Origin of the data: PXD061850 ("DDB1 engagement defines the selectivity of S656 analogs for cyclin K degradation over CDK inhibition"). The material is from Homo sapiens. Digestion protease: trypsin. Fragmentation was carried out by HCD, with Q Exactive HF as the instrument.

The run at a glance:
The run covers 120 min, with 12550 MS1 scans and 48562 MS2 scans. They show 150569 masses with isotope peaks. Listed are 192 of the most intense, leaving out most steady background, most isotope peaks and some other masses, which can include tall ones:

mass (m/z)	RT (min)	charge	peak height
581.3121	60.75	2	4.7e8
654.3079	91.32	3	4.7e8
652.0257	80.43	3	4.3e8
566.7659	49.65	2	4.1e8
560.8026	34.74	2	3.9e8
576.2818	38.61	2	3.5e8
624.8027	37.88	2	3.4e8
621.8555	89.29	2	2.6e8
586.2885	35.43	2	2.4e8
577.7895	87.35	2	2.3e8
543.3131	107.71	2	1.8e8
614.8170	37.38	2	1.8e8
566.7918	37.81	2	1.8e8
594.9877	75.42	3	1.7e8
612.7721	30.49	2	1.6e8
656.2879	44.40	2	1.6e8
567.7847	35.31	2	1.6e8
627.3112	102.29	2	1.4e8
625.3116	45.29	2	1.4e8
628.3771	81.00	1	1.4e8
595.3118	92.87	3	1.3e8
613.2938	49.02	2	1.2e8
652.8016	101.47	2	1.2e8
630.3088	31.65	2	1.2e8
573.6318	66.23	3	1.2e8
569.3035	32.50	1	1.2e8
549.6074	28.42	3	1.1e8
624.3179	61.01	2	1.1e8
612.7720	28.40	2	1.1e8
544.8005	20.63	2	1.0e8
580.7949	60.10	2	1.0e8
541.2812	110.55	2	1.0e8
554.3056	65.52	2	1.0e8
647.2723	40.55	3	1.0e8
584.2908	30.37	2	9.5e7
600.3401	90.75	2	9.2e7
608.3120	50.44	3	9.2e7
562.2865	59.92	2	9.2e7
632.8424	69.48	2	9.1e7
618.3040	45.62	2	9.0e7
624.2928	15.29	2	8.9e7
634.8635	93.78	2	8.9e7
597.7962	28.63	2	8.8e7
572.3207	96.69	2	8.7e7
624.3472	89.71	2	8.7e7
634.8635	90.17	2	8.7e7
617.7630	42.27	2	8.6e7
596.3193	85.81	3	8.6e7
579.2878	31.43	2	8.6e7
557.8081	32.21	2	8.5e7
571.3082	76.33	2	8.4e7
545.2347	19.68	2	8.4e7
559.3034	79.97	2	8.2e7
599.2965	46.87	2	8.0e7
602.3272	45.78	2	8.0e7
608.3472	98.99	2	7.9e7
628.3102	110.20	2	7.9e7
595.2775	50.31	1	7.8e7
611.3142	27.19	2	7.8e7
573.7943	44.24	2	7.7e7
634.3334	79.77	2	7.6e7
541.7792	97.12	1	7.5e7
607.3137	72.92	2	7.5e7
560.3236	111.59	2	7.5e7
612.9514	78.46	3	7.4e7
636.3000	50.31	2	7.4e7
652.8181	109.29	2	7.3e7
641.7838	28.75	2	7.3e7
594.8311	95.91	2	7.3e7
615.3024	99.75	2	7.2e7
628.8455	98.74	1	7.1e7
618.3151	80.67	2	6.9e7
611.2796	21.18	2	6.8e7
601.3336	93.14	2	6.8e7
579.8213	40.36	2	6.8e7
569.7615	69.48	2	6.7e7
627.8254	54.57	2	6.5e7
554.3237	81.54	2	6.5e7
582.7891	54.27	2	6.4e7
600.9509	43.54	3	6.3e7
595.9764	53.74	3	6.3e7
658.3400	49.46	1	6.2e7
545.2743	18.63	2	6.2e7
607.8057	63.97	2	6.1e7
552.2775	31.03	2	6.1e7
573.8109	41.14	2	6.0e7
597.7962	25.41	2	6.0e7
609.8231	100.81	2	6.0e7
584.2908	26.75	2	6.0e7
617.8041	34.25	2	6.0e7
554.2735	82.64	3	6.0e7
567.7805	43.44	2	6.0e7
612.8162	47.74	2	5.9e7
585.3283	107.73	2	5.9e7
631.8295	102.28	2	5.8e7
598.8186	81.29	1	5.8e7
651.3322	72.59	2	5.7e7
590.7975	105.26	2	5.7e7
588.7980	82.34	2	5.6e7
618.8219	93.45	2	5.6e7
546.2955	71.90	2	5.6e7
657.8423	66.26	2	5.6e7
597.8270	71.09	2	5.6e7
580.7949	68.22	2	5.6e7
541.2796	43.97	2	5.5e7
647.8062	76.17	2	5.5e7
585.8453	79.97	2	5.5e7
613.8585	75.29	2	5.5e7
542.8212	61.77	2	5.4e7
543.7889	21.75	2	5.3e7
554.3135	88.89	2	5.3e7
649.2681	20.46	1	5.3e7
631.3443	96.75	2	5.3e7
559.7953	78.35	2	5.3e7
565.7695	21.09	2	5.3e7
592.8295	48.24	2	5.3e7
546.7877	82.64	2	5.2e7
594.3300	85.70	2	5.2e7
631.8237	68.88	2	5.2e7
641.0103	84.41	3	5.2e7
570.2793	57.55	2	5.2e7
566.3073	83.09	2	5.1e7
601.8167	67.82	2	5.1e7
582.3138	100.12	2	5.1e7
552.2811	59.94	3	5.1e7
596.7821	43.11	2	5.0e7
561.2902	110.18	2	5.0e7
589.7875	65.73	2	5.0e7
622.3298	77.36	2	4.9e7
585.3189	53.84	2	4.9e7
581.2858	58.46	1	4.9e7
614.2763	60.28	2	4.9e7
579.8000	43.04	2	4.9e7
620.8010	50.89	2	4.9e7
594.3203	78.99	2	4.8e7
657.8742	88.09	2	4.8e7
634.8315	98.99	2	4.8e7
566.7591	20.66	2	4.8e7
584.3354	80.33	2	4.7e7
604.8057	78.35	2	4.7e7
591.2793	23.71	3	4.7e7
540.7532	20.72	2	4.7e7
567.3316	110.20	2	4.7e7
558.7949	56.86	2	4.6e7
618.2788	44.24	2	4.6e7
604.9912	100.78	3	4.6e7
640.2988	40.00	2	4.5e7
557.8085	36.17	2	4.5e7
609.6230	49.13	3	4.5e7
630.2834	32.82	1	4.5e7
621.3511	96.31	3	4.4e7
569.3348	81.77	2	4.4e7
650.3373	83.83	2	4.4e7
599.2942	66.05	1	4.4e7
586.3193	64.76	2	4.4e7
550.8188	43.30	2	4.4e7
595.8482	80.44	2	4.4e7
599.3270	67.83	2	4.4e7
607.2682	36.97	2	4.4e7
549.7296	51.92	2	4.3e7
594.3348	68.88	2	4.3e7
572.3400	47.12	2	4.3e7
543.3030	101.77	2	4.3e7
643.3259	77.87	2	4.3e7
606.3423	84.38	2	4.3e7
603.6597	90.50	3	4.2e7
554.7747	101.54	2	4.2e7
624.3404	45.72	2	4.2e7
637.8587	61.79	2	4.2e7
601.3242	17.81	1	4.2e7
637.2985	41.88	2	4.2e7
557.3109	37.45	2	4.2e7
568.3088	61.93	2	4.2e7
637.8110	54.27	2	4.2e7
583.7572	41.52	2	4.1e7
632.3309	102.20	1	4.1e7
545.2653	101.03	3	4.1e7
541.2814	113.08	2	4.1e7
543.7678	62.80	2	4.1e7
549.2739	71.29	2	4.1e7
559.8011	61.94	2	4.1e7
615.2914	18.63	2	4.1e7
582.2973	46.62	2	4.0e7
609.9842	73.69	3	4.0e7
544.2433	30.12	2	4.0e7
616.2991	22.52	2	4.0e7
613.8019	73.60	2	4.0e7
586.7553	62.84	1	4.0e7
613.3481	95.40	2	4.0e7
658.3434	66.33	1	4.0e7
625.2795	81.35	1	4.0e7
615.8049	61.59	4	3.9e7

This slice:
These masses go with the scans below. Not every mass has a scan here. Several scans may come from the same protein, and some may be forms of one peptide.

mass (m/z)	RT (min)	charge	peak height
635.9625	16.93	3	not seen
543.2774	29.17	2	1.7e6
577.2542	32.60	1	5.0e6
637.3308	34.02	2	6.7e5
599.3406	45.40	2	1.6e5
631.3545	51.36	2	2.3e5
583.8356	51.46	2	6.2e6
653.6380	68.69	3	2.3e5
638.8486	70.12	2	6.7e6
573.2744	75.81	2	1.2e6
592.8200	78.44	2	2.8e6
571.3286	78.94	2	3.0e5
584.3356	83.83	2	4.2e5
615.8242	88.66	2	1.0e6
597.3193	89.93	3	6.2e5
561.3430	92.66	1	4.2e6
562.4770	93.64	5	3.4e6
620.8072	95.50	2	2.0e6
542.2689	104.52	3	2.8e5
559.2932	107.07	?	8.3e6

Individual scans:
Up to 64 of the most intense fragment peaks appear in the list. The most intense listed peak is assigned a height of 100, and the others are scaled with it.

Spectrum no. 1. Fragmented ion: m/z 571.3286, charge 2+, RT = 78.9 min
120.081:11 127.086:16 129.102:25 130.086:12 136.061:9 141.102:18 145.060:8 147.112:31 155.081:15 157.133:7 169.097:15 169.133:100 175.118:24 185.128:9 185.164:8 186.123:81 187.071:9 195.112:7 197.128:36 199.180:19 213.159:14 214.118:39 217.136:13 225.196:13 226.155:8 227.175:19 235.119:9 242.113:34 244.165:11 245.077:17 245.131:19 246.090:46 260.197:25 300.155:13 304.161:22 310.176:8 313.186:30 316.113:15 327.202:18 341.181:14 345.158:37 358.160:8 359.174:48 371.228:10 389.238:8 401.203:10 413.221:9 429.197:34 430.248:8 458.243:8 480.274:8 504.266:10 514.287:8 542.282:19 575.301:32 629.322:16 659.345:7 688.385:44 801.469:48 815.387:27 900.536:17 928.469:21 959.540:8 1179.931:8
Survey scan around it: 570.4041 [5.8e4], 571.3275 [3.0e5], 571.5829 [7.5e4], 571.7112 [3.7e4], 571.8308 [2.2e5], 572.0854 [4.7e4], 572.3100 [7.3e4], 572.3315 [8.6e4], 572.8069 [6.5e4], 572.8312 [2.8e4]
Candidate: SGPVILADEIK
Chance of being right: 99%
Close rivals: none close
Peaks accounted for:
* 147.11 = y1
* 260.20 = y2
* 389.24 = y3
* 504.27 = y4
* 575.30 = y5
* 688.39 = y6
* 801.47 = y7
* 900.54 = y8
* 145.06 = b2
* 242.11 = b3
* 341.18 = b4
* 129.10 = y1-H2O
* 130.09 = y1-NH3
* 371.23 = y3-H2O
* 214.12 = a3
* 313.19 = a4
* 300.16 = int LAD
* 316.11 = int ADE
* 358.16 = int DEI
* 429.20 = int LADE

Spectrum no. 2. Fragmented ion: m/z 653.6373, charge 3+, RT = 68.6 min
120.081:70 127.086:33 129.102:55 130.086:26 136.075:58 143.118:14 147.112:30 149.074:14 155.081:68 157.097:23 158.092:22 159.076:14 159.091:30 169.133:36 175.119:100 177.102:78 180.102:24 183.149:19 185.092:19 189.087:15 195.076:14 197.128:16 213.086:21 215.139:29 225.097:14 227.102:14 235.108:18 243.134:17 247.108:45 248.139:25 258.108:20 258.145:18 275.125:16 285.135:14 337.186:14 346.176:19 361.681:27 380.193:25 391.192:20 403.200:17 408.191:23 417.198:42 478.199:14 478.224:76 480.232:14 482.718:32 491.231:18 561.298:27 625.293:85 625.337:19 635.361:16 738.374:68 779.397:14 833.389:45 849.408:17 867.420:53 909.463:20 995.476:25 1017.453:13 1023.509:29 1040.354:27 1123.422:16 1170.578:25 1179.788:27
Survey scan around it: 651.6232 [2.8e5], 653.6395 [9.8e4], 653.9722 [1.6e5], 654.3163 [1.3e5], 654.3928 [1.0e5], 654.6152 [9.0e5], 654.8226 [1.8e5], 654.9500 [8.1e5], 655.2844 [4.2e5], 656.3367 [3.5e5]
Candidate: LEHHSTQMQELFSSER
Chance of being right: 99%
Close rivals: none close
Peaks accounted for:
* 175.12 = y1
* 391.19 = y3
* 478.22 = y4
* 625.29 = y5
* 738.37 = y6
* 867.42 = y7
* 995.48 = y8
* 243.13 = b2
* 380.19 = b3
* 833.39 = b7
* 417.20 = b7(2+)
* 482.72 = b8(2+)
* 158.09 = y1-NH3
* 849.41 = y7-H2O
* 408.19 = b7-H2O(2+)
* 215.14 = a2
* 120.08 = immonium F

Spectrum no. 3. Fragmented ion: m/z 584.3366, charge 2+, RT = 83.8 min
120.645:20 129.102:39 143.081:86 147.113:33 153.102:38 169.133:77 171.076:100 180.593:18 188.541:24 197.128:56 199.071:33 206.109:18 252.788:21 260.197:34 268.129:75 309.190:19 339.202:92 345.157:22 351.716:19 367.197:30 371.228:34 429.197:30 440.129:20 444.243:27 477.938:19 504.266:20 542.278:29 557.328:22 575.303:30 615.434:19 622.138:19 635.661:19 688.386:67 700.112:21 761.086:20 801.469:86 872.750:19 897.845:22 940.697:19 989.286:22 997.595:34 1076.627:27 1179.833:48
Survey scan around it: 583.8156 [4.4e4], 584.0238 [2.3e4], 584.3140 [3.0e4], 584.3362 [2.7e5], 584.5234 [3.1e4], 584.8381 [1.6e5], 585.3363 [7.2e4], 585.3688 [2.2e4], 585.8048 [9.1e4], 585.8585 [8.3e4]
Against scan 1, this peptide measures about 26.02 Da heavier. The peaks in common include scan 1's y1, y2, y4, y5, y6 and y7. Moved by the same mass: scan 1's b2 to 171.08, b3 to 268.13, b4 to 367.20.
Candidate: [+26.0157]-SGPVILADEIK
Chance of being right: 85%
Close rivals: another sequence or form (confidence 15%)
Peaks accounted for:
* 147.11 = y1
* 260.20 = y2
* 504.27 = y4
* 575.30 = y5
* 688.39 = y6
* 801.47 = y7
* 997.60 = y9
* 171.08 = b2
* 268.13 = b3
* 367.20 = b4
* 129.10 = y1-H2O
* 371.23 = y3-H2O
* 143.08 = a2
* 339.20 = a4
* 169.13 = int PV-CO
* 197.13 = int PV
* 429.20 = int LADE

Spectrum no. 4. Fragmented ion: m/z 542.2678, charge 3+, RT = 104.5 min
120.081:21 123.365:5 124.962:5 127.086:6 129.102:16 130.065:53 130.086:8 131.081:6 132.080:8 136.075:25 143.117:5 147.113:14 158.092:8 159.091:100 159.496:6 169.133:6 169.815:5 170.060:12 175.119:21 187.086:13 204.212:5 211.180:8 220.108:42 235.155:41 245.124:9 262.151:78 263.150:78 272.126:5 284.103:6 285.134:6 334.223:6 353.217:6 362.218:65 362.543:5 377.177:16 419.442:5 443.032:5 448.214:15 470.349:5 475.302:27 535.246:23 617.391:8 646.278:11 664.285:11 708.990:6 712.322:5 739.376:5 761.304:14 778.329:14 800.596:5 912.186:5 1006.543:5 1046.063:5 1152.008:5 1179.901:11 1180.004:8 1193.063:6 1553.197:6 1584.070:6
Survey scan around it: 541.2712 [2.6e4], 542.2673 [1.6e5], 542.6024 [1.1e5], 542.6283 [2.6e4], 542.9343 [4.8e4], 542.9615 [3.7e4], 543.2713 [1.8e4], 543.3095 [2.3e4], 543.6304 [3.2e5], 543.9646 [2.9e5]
Candidate: [+26.0157]-VHVLWWNESADSR
Chance of being right: 90%
Close rivals: none close
Peaks accounted for:
* 175.12 = y1
* 262.15 = y2
* 377.18 = y3
* 448.21 = y4
* 535.25 = y5
* 664.29 = y6
* 778.33 = y7
* 263.15 = b2
* 132.08 = b2(2+)
* 362.22 = b3
* 475.30 = b4
* 158.09 = y1-NH3
* 245.12 = y2-NH3
* 646.28 = y6-H2O
* 761.30 = y7-NH3
* 235.16 = a2
* 334.22 = a3
* 159.09 = immonium W

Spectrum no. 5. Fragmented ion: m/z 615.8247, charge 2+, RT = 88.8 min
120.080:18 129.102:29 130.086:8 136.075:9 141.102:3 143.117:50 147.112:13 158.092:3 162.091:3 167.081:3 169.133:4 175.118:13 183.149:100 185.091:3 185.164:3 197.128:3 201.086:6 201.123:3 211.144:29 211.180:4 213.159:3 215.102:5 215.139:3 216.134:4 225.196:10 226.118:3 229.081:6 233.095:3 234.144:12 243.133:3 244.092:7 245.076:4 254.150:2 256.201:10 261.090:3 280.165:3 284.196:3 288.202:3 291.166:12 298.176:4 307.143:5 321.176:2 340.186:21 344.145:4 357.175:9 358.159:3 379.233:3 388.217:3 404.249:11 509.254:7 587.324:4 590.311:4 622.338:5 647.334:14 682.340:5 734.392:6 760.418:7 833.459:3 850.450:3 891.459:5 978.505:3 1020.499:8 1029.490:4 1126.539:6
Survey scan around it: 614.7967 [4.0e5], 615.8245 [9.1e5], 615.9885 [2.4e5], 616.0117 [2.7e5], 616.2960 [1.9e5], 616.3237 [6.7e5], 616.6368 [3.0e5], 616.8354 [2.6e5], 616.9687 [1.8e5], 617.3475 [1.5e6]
Candidate: [+26.0157]-AIEMLGGELGSK
Chance of being right: 85%
Close rivals: another sequence or form (confidence 15%)
Peaks accounted for:
* 147.11 = y1
* 234.14 = y2
* 291.17 = y3
* 404.25 = y4
* 590.31 = y6
* 647.33 = y7
* 760.42 = y8
* 891.46 = y9
* 1020.50 = y10
* 211.14 = b2
* 340.19 = b3
* 129.10 = y1-H2O
* 130.09 = y1-NH3
* 216.13 = y2-H2O
* 183.15 = a2
* 215.14 = int IE-CO
* 233.10 = int EM-CO
* 243.13 = int IE
* 244.09 = int GGE
* 261.09 = int EM
* 357.18 = int LGGE

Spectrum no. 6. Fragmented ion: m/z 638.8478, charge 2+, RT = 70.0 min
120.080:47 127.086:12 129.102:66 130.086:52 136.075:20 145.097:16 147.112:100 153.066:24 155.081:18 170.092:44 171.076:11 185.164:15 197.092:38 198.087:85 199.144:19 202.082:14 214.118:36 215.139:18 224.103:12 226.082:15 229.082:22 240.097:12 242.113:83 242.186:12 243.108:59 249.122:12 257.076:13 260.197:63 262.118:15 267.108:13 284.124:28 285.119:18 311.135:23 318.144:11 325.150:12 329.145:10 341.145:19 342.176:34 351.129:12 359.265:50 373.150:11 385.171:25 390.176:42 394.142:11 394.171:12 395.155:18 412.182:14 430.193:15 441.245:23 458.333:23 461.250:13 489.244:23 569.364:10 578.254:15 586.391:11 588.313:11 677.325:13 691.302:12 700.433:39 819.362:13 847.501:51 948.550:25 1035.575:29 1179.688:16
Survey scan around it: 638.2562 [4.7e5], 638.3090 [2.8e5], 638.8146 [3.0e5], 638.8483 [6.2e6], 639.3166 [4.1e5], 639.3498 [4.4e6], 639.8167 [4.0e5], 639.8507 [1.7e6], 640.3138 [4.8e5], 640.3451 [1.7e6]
Candidate: [+26.0157]-TNSTFNQVVLK
Chance of being right: 90%
Close rivals: none close
Peaks accounted for:
* 147.11 = y1
* 260.20 = y2
* 359.27 = y3
* 458.33 = y4
* 586.39 = y5
* 700.43 = y6
* 847.50 = y7
* 948.55 = y8
* 1035.58 = y9
* 242.11 = b2
* 329.15 = b3
* 430.19 = b4
* 691.30 = b6
* 819.36 = b7
* 129.10 = y1-H2O
* 130.09 = y1-NH3
* 242.19 = y2-H2O
* 569.36 = y5-NH3
* 224.10 = b2-H2O
* 311.14 = b3-H2O
* 412.18 = b4-H2O
* 214.12 = a2
* 199.14 = int VV
* 202.08 = int NS
* 243.11 = int NQ
* 249.12 = int TF
* 262.12 = int FN
* 342.18 = int NQV
* 390.18 = int FNQ
* 441.25 = int NQVV
* 489.24 = int FNQV
* 120.08 = immonium F

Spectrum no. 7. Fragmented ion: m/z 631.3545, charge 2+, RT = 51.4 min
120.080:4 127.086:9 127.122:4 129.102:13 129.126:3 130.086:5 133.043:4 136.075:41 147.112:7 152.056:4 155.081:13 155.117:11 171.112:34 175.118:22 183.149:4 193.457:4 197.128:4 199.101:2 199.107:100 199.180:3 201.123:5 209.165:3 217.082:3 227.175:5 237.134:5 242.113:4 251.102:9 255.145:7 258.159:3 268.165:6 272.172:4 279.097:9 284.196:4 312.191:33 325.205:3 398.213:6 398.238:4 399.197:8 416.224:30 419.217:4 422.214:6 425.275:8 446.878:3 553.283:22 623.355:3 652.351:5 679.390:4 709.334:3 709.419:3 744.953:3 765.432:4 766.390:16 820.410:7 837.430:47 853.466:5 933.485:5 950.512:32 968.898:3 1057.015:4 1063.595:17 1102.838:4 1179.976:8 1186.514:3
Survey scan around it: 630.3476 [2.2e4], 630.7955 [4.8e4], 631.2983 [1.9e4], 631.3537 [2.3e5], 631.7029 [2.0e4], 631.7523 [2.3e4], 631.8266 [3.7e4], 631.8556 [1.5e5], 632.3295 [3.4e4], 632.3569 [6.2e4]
Candidate: [+26.0157]-TAIIANVHPGSR
Chance of being right: 80%
Close rivals: another sequence or form (confidence 20%)
Peaks accounted for:
* 175.12 = y1
* 416.22 = y4
* 553.28 = y5
* 652.35 = y6
* 766.39 = y7
* 837.43 = y8
* 419.22 = y8(2+)
* 950.51 = y9
* 1063.60 = y10
* 199.11 = b2
* 312.19 = b3
* 425.28 = b4
* 709.42 = b7
* 398.21 = y4-H2O
* 399.20 = y4-NH3
* 820.41 = y8-NH3
* 933.49 = y9-NH3
* 171.11 = a2
* 284.20 = a3
* 127.09 = int PG-CO
* 155.08 = int PG
* 199.18 = int II-CO
* 227.18 = int II
* 237.13 = int VH
* 242.11 = int PGS
* 398.24 = int IANV
* 422.21 = int ANVH

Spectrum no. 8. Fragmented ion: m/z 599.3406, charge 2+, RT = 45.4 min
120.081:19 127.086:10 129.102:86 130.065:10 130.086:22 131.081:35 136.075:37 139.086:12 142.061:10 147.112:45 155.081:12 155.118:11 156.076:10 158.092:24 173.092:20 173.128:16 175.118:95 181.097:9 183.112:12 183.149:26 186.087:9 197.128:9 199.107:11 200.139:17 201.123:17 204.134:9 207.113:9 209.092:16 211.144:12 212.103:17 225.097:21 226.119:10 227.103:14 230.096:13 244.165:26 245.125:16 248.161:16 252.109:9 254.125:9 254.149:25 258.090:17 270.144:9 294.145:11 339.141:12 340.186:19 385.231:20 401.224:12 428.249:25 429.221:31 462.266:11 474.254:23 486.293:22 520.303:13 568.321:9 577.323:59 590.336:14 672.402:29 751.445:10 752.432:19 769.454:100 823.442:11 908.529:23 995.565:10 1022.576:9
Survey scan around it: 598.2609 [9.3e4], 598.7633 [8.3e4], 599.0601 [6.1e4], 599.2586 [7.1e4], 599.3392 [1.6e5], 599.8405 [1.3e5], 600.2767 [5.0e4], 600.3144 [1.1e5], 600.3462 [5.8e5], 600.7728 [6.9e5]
Candidate: [+57.0215]-TNRPPLSLSR
Chance of being right: 90%
Close rivals: none close
Peaks accounted for:
* 175.12 = y1
* 462.27 = y4
* 672.40 = y6
* 769.45 = y7
* 385.23 = y7(2+)
* 520.30 = y9(2+)
* 429.22 = b3
* 823.44 = b7
* 158.09 = y1-NH3
* 751.45 = y7-H2O
* 752.43 = y7-NH3
* 908.53 = y8-NH3
* 1022.58 = y9-NH3
* 131.08 = a1
* 245.13 = a2
* 401.22 = a3
* 590.34 = precursor-H2O(2+)

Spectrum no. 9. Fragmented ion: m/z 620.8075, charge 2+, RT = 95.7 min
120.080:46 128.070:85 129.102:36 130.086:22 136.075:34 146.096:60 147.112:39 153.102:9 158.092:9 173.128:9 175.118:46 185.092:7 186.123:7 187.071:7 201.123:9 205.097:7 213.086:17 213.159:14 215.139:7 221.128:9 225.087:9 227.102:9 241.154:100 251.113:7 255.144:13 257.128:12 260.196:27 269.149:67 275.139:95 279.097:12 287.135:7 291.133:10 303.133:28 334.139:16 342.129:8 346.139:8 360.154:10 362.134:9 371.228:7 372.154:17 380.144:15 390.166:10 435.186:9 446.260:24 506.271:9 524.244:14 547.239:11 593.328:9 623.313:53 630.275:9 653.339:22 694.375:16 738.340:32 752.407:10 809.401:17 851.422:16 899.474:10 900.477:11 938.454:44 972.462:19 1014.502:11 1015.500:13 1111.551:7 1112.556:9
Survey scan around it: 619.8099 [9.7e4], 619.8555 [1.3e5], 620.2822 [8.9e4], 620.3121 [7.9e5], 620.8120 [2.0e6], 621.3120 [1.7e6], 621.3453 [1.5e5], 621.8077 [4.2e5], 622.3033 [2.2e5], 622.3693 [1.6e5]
Candidate: [+26.0157]-IEYDTFGELK
Chance of being right: 90%
Close rivals: none close
Peaks accounted for:
* 147.11 = y1
* 260.20 = y2
* 446.26 = y4
* 593.33 = y5
* 694.38 = y6
* 809.40 = y7
* 972.46 = y8
* 269.15 = b2
* 547.24 = b4
* 129.10 = y1-H2O
* 130.09 = y1-NH3
* 371.23 = y3-H2O
* 630.28 = b5-H2O
* 241.15 = a2
* 334.14 = int FGE
* 362.13 = int YDT-H2O
* 380.14 = int YDT
* 435.19 = int TFGE
* 120.08 = immonium F
* 136.08 = immonium Y

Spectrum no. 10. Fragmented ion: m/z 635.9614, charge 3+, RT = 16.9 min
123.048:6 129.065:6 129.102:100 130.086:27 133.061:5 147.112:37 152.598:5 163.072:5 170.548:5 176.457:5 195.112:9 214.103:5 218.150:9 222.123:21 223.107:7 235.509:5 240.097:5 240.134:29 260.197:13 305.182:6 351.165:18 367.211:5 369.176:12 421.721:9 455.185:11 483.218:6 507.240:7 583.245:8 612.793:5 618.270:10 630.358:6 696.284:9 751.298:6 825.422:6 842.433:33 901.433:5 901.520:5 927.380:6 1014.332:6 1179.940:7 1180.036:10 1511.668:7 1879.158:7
Candidate: [-17.0265]-QKENSDQNHPDNQQLK
Chance of being right: 99%
Close rivals: none close
Peaks accounted for:
* 147.11 = y1
* 260.20 = y2
* 630.36 = y5
* 842.43 = y7
* 421.72 = y7(2+)
* 240.13 = b2
* 369.18 = b3
* 483.22 = b4
* 927.38 = b8
* 129.10 = y1-H2O
* 130.09 = y1-NH3
* 222.12 = b2-H2O
* 223.11 = b2-NH3
* 351.17 = b3-H2O
* 455.19 = b8-H2O(2+)
* 751.30 = b13-NH3(2+)
* 583.25 = int PDNQQ

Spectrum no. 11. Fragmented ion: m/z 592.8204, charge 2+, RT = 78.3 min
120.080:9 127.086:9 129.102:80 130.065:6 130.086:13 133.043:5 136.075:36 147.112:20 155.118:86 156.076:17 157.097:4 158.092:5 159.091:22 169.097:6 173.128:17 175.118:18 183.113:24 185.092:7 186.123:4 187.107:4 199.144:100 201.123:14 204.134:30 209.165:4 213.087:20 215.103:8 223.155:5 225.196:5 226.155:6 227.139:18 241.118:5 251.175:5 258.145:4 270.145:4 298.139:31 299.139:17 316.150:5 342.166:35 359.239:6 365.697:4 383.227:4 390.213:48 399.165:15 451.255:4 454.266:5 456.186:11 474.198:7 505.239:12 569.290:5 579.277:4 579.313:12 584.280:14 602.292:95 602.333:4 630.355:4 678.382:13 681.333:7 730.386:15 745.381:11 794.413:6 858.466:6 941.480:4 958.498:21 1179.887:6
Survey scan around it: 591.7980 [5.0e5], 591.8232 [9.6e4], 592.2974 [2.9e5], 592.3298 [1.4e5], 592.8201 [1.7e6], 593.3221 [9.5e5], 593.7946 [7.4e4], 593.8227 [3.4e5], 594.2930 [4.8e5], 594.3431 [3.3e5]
Candidate: [+26.0157]-TVDLKPDWGK
Chance of being right: 90%
Close rivals: none close
Peaks accounted for:
* 147.11 = y1
* 204.13 = y2
* 390.21 = y3
* 505.24 = y4
* 602.29 = y5
* 730.39 = y6
* 365.70 = y6(2+)
* 958.50 = y8
* 227.14 = b2
* 342.17 = b3
* 129.10 = y1-H2O
* 130.09 = y1-NH3
* 186.12 = y2-H2O
* 187.11 = y2-NH3
* 584.28 = y5-H2O
* 199.14 = a2
* 185.09 = int PD-CO
* 213.09 = int PD
* 215.10 = int VD
* 226.16 = int KP
* 399.17 = int PDW
* 454.27 = int DLKP
* 456.19 = int PDWG
* 159.09 = immonium W

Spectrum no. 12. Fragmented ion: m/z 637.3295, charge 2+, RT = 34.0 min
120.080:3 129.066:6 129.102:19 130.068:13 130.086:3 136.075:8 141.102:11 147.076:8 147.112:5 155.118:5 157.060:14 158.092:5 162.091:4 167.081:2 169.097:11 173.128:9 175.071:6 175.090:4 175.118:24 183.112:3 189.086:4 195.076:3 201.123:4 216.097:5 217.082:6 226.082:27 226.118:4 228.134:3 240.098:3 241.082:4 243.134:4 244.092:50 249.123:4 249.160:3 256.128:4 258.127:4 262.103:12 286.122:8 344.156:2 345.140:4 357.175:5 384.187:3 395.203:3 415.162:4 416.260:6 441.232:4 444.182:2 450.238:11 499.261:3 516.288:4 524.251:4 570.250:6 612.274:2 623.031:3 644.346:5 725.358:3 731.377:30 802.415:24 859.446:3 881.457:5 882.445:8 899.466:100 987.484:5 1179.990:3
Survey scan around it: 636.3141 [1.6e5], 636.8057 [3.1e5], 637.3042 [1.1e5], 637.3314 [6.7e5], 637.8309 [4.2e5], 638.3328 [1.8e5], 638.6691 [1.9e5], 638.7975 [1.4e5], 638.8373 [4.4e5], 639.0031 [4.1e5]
Candidate: SSSLPASQNNLR
Chance of being right: 99%
Close rivals: none close
Peaks accounted for:
* 175.12 = y1
* 516.29 = y4
* 644.35 = y5
* 731.38 = y6
* 802.42 = y7
* 899.47 = y8
* 450.24 = y8(2+)
* 175.07 = b2
* 262.10 = b3
* 158.09 = y1-NH3
* 499.26 = y4-NH3
* 881.46 = y8-H2O
* 882.45 = y8-NH3
* 441.23 = y8-H2O(2+)
* 157.06 = b2-H2O
* 244.09 = b3-H2O
* 357.18 = b4-H2O
* 147.08 = a2
* 141.10 = int PA-CO
* 169.10 = int PA
* 173.13 = int SL-CO
* 183.11 = int SL-H2O
* 201.12 = int SL
* 216.10 = int SQ
* 228.13 = int NL
* 256.13 = int PAS
* 384.19 = int PASQ
* 444.18 = int SQNN
* 612.27 = int PASQNN

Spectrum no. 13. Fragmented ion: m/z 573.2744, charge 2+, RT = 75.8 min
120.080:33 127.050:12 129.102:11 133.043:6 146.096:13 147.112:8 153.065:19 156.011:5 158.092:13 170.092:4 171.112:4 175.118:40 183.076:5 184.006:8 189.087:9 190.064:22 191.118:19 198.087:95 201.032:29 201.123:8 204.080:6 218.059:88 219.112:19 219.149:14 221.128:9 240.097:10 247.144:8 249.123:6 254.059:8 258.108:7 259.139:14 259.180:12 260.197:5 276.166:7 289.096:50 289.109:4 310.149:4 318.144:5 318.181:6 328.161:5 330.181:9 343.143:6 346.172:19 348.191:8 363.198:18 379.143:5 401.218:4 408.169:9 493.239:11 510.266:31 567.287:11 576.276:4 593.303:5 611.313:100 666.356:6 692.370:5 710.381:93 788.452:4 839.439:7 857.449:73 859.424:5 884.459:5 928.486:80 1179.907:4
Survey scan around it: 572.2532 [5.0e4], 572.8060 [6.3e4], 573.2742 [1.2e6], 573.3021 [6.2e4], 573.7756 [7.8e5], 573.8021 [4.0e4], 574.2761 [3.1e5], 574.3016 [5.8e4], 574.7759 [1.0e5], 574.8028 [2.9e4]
Candidate: GC[+57.0215]AFVTFSTR
Chance of being right: 99%
Close rivals: none close
Peaks accounted for:
* 175.12 = y1
* 276.17 = y2
* 363.20 = y3
* 510.27 = y4
* 611.31 = y5
* 710.38 = y6
* 857.45 = y7
* 928.49 = y8
* 218.06 = b2
* 289.10 = b3
* 158.09 = y1-NH3
* 259.14 = y2-NH3
* 346.17 = y3-NH3
* 493.24 = y4-NH3
* 593.30 = y5-H2O
* 692.37 = y6-H2O
* 839.44 = y7-H2O
* 190.06 = a2
* 189.09 = int ST
* 191.12 = int AF-CO
* 201.12 = int VT
* 219.11 = int AF
* 219.15 = int FV-CO
* 221.13 = int TF-CO
* 247.14 = int FV
* 249.12 = int TF
* 318.18 = int AFV
* 330.18 = int FVT-H2O
* 348.19 = int FVT
* 379.14 = int C[+57.0215]AF
* 120.08 = immonium F
* 133.04 = immonium C(cam)

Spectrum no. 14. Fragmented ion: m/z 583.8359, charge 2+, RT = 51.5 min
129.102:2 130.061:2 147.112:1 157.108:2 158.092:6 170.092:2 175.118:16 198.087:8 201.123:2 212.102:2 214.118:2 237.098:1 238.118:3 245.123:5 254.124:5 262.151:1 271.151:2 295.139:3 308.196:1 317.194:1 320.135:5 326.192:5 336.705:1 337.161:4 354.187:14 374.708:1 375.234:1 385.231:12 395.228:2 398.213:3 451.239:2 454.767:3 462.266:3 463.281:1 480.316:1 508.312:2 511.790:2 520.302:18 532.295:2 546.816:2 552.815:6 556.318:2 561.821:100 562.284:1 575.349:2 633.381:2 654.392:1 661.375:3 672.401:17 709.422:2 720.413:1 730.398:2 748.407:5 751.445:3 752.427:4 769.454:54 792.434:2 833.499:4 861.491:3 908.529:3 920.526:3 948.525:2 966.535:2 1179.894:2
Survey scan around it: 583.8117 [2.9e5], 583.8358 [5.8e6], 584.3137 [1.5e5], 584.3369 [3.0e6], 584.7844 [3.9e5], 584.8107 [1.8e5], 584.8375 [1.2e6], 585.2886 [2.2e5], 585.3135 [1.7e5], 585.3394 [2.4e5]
Compared with scan 8, the neutral mass is about 31.01 Da lighter. Shared peaks include that scan's y1, y4, y6, y7, y7(2+) and y9(2+). Moved by the same mass: that scan's b3 to 398.21, b7 to 792.43.
Candidate: [+26.0157]-TNRPPLSLSR
Chance of being right: 90%
Close rivals: none close
Peaks accounted for:
* 175.12 = y1
* 262.15 = y2
* 375.23 = y3
* 462.27 = y4
* 575.35 = y5
* 672.40 = y6
* 336.71 = y6(2+)
* 769.45 = y7
* 385.23 = y7(2+)
* 463.28 = y8(2+)
* 520.30 = y9(2+)
* 398.21 = b3
* 792.43 = b7
* 157.11 = y1-H2O
* 158.09 = y1-NH3
* 245.12 = y2-NH3
* 654.39 = y6-H2O
* 751.45 = y7-H2O
* 752.43 = y7-NH3
* 908.53 = y8-NH3
* 454.77 = y8-NH3(2+)
* 511.79 = y9-NH3(2+)
* 214.12 = a2
* 201.12 = int LS
* 271.15 = int NR
* 308.20 = int PPL
* 395.23 = int PPLS
* 508.31 = int PPLSL

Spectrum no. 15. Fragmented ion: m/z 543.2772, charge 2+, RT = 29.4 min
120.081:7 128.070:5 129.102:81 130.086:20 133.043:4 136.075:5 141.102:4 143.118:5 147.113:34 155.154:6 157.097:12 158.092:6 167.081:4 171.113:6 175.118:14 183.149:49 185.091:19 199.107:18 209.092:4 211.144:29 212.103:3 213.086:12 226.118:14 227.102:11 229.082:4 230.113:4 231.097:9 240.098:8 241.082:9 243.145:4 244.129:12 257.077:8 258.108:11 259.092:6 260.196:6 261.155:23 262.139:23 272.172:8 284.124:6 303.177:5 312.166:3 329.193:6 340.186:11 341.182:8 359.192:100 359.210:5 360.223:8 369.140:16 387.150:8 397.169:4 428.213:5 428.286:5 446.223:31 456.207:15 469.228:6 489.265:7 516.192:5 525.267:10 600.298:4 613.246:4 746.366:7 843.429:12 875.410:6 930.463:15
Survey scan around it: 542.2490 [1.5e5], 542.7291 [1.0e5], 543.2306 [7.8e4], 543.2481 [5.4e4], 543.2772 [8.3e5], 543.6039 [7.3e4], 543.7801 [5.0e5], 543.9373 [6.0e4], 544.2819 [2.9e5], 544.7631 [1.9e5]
Candidate: [+26.0157]-LAEEQEVNK
Chance of being right: 90%
Close rivals: none close
Peaks accounted for:
* 147.11 = y1
* 261.16 = y2
* 360.22 = y3
* 489.27 = y4
* 746.37 = y6
* 875.41 = y7
* 211.14 = b2
* 340.19 = b3
* 469.23 = b4
* 129.10 = y1-H2O
* 130.09 = y1-NH3
* 243.15 = y2-H2O
* 244.13 = y2-NH3
* 600.30 = y5-NH3
* 183.15 = a2
* 369.14 = int EEQ-H2O
* 387.15 = int EEQ
* 516.19 = int EEQE

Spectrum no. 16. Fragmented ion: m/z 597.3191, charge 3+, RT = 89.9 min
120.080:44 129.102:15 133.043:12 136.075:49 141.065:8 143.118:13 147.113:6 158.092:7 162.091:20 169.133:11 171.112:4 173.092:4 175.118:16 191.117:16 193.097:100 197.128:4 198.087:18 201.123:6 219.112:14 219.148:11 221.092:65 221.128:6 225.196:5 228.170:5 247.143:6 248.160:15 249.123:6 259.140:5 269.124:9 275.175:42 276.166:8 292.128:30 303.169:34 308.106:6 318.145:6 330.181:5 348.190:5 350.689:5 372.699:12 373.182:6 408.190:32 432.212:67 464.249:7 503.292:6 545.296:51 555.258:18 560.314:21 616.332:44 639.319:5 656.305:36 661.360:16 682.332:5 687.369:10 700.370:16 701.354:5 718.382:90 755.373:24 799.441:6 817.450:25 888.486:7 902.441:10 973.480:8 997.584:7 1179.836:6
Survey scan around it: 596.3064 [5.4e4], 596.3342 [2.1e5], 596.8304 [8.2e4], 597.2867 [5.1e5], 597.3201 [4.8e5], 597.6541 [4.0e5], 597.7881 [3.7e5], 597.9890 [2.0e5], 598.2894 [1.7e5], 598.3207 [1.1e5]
Candidate: [+26.0157]-IYELAAGGTAVGTGLNTR
Chance of being right: 90%
Close rivals: none close
Peaks accounted for:
* 175.12 = y1
* 276.17 = y2
* 503.29 = y4
* 560.31 = y5
* 661.36 = y6
* 718.38 = y7
* 817.45 = y8
* 888.49 = y9
* 303.17 = b2
* 432.21 = b3
* 545.30 = b4
* 616.33 = b5
* 687.37 = b6
* 158.09 = y1-NH3
* 259.14 = y2-NH3
* 373.18 = y3-NH3
* 700.37 = y7-H2O
* 701.35 = y7-NH3
* 350.69 = y7-H2O(2+)
* 799.44 = y8-H2O
* 275.18 = a2
* 143.12 = int AV-CO
* 171.11 = int AV
* 173.09 = int TA
* 136.08 = immonium Y

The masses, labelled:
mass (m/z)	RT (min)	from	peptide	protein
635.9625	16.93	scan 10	[-17.0265]-QKENSDQNHPDNQQLK	KIF15
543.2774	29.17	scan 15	[+26.0157]-LAEEQEVNK	SH3BP1 (or a close relative)
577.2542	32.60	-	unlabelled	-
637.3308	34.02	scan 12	SSSLPASQNNLR	ARL2BP
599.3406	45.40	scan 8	[+57.0215]-TNRPPLSLSR	RPL18
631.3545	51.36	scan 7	[+26.0157]-TAIIANVHPGSR (uncertain)	KIF15, if the peptide is right
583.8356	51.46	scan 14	[+26.0157]-TNRPPLSLSR	RPL18
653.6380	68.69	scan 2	LEHHSTQMQELFSSER	KIF15
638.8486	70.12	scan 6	[+26.0157]-TNSTFNQVVLK	RPL18
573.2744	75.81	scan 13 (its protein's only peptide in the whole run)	GC[+57.0215]AFVTFSTR	CELF2 (rests on one peptide)
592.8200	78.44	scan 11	[+26.0157]-TVDLKPDWGK	STIP1
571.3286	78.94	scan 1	SGPVILADEIK	ARFIP1
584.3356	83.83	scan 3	[+26.0157]-SGPVILADEIK	ARFIP1
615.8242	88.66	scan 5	[+26.0157]-AIEMLGGELGSK	FH
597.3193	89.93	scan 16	[+26.0157]-IYELAAGGTAVGTGLNTR	FH
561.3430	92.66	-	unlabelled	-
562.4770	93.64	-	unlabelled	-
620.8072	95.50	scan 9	[+26.0157]-IEYDTFGELK	FH
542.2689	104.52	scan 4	[+26.0157]-VHVLWWNESADSR	NIPSNAP3A (or a close relative)
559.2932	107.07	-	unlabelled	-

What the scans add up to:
- Scans 2 and 10: 2 peptides of Kinesin-like protein KIF15 (KIF15, Q9NS87). These scans cover residues 750-765 and 1228-1243 of its 1388 residues. Scan 7 may belong here too.
- Scans 5, 9 and 16: 3 peptides of Fumarate hydratase, mitochondrial (FH, P07954). These scans cover residues 52-61, 161-172 and 269-286 of its 510 residues.
- Scans 6, 8 and 14: 2 peptides of Large ribosomal subunit protein eL18 (RPL18, Q07020). These scans cover residues 39-49 and 56-65 of its 188 residues.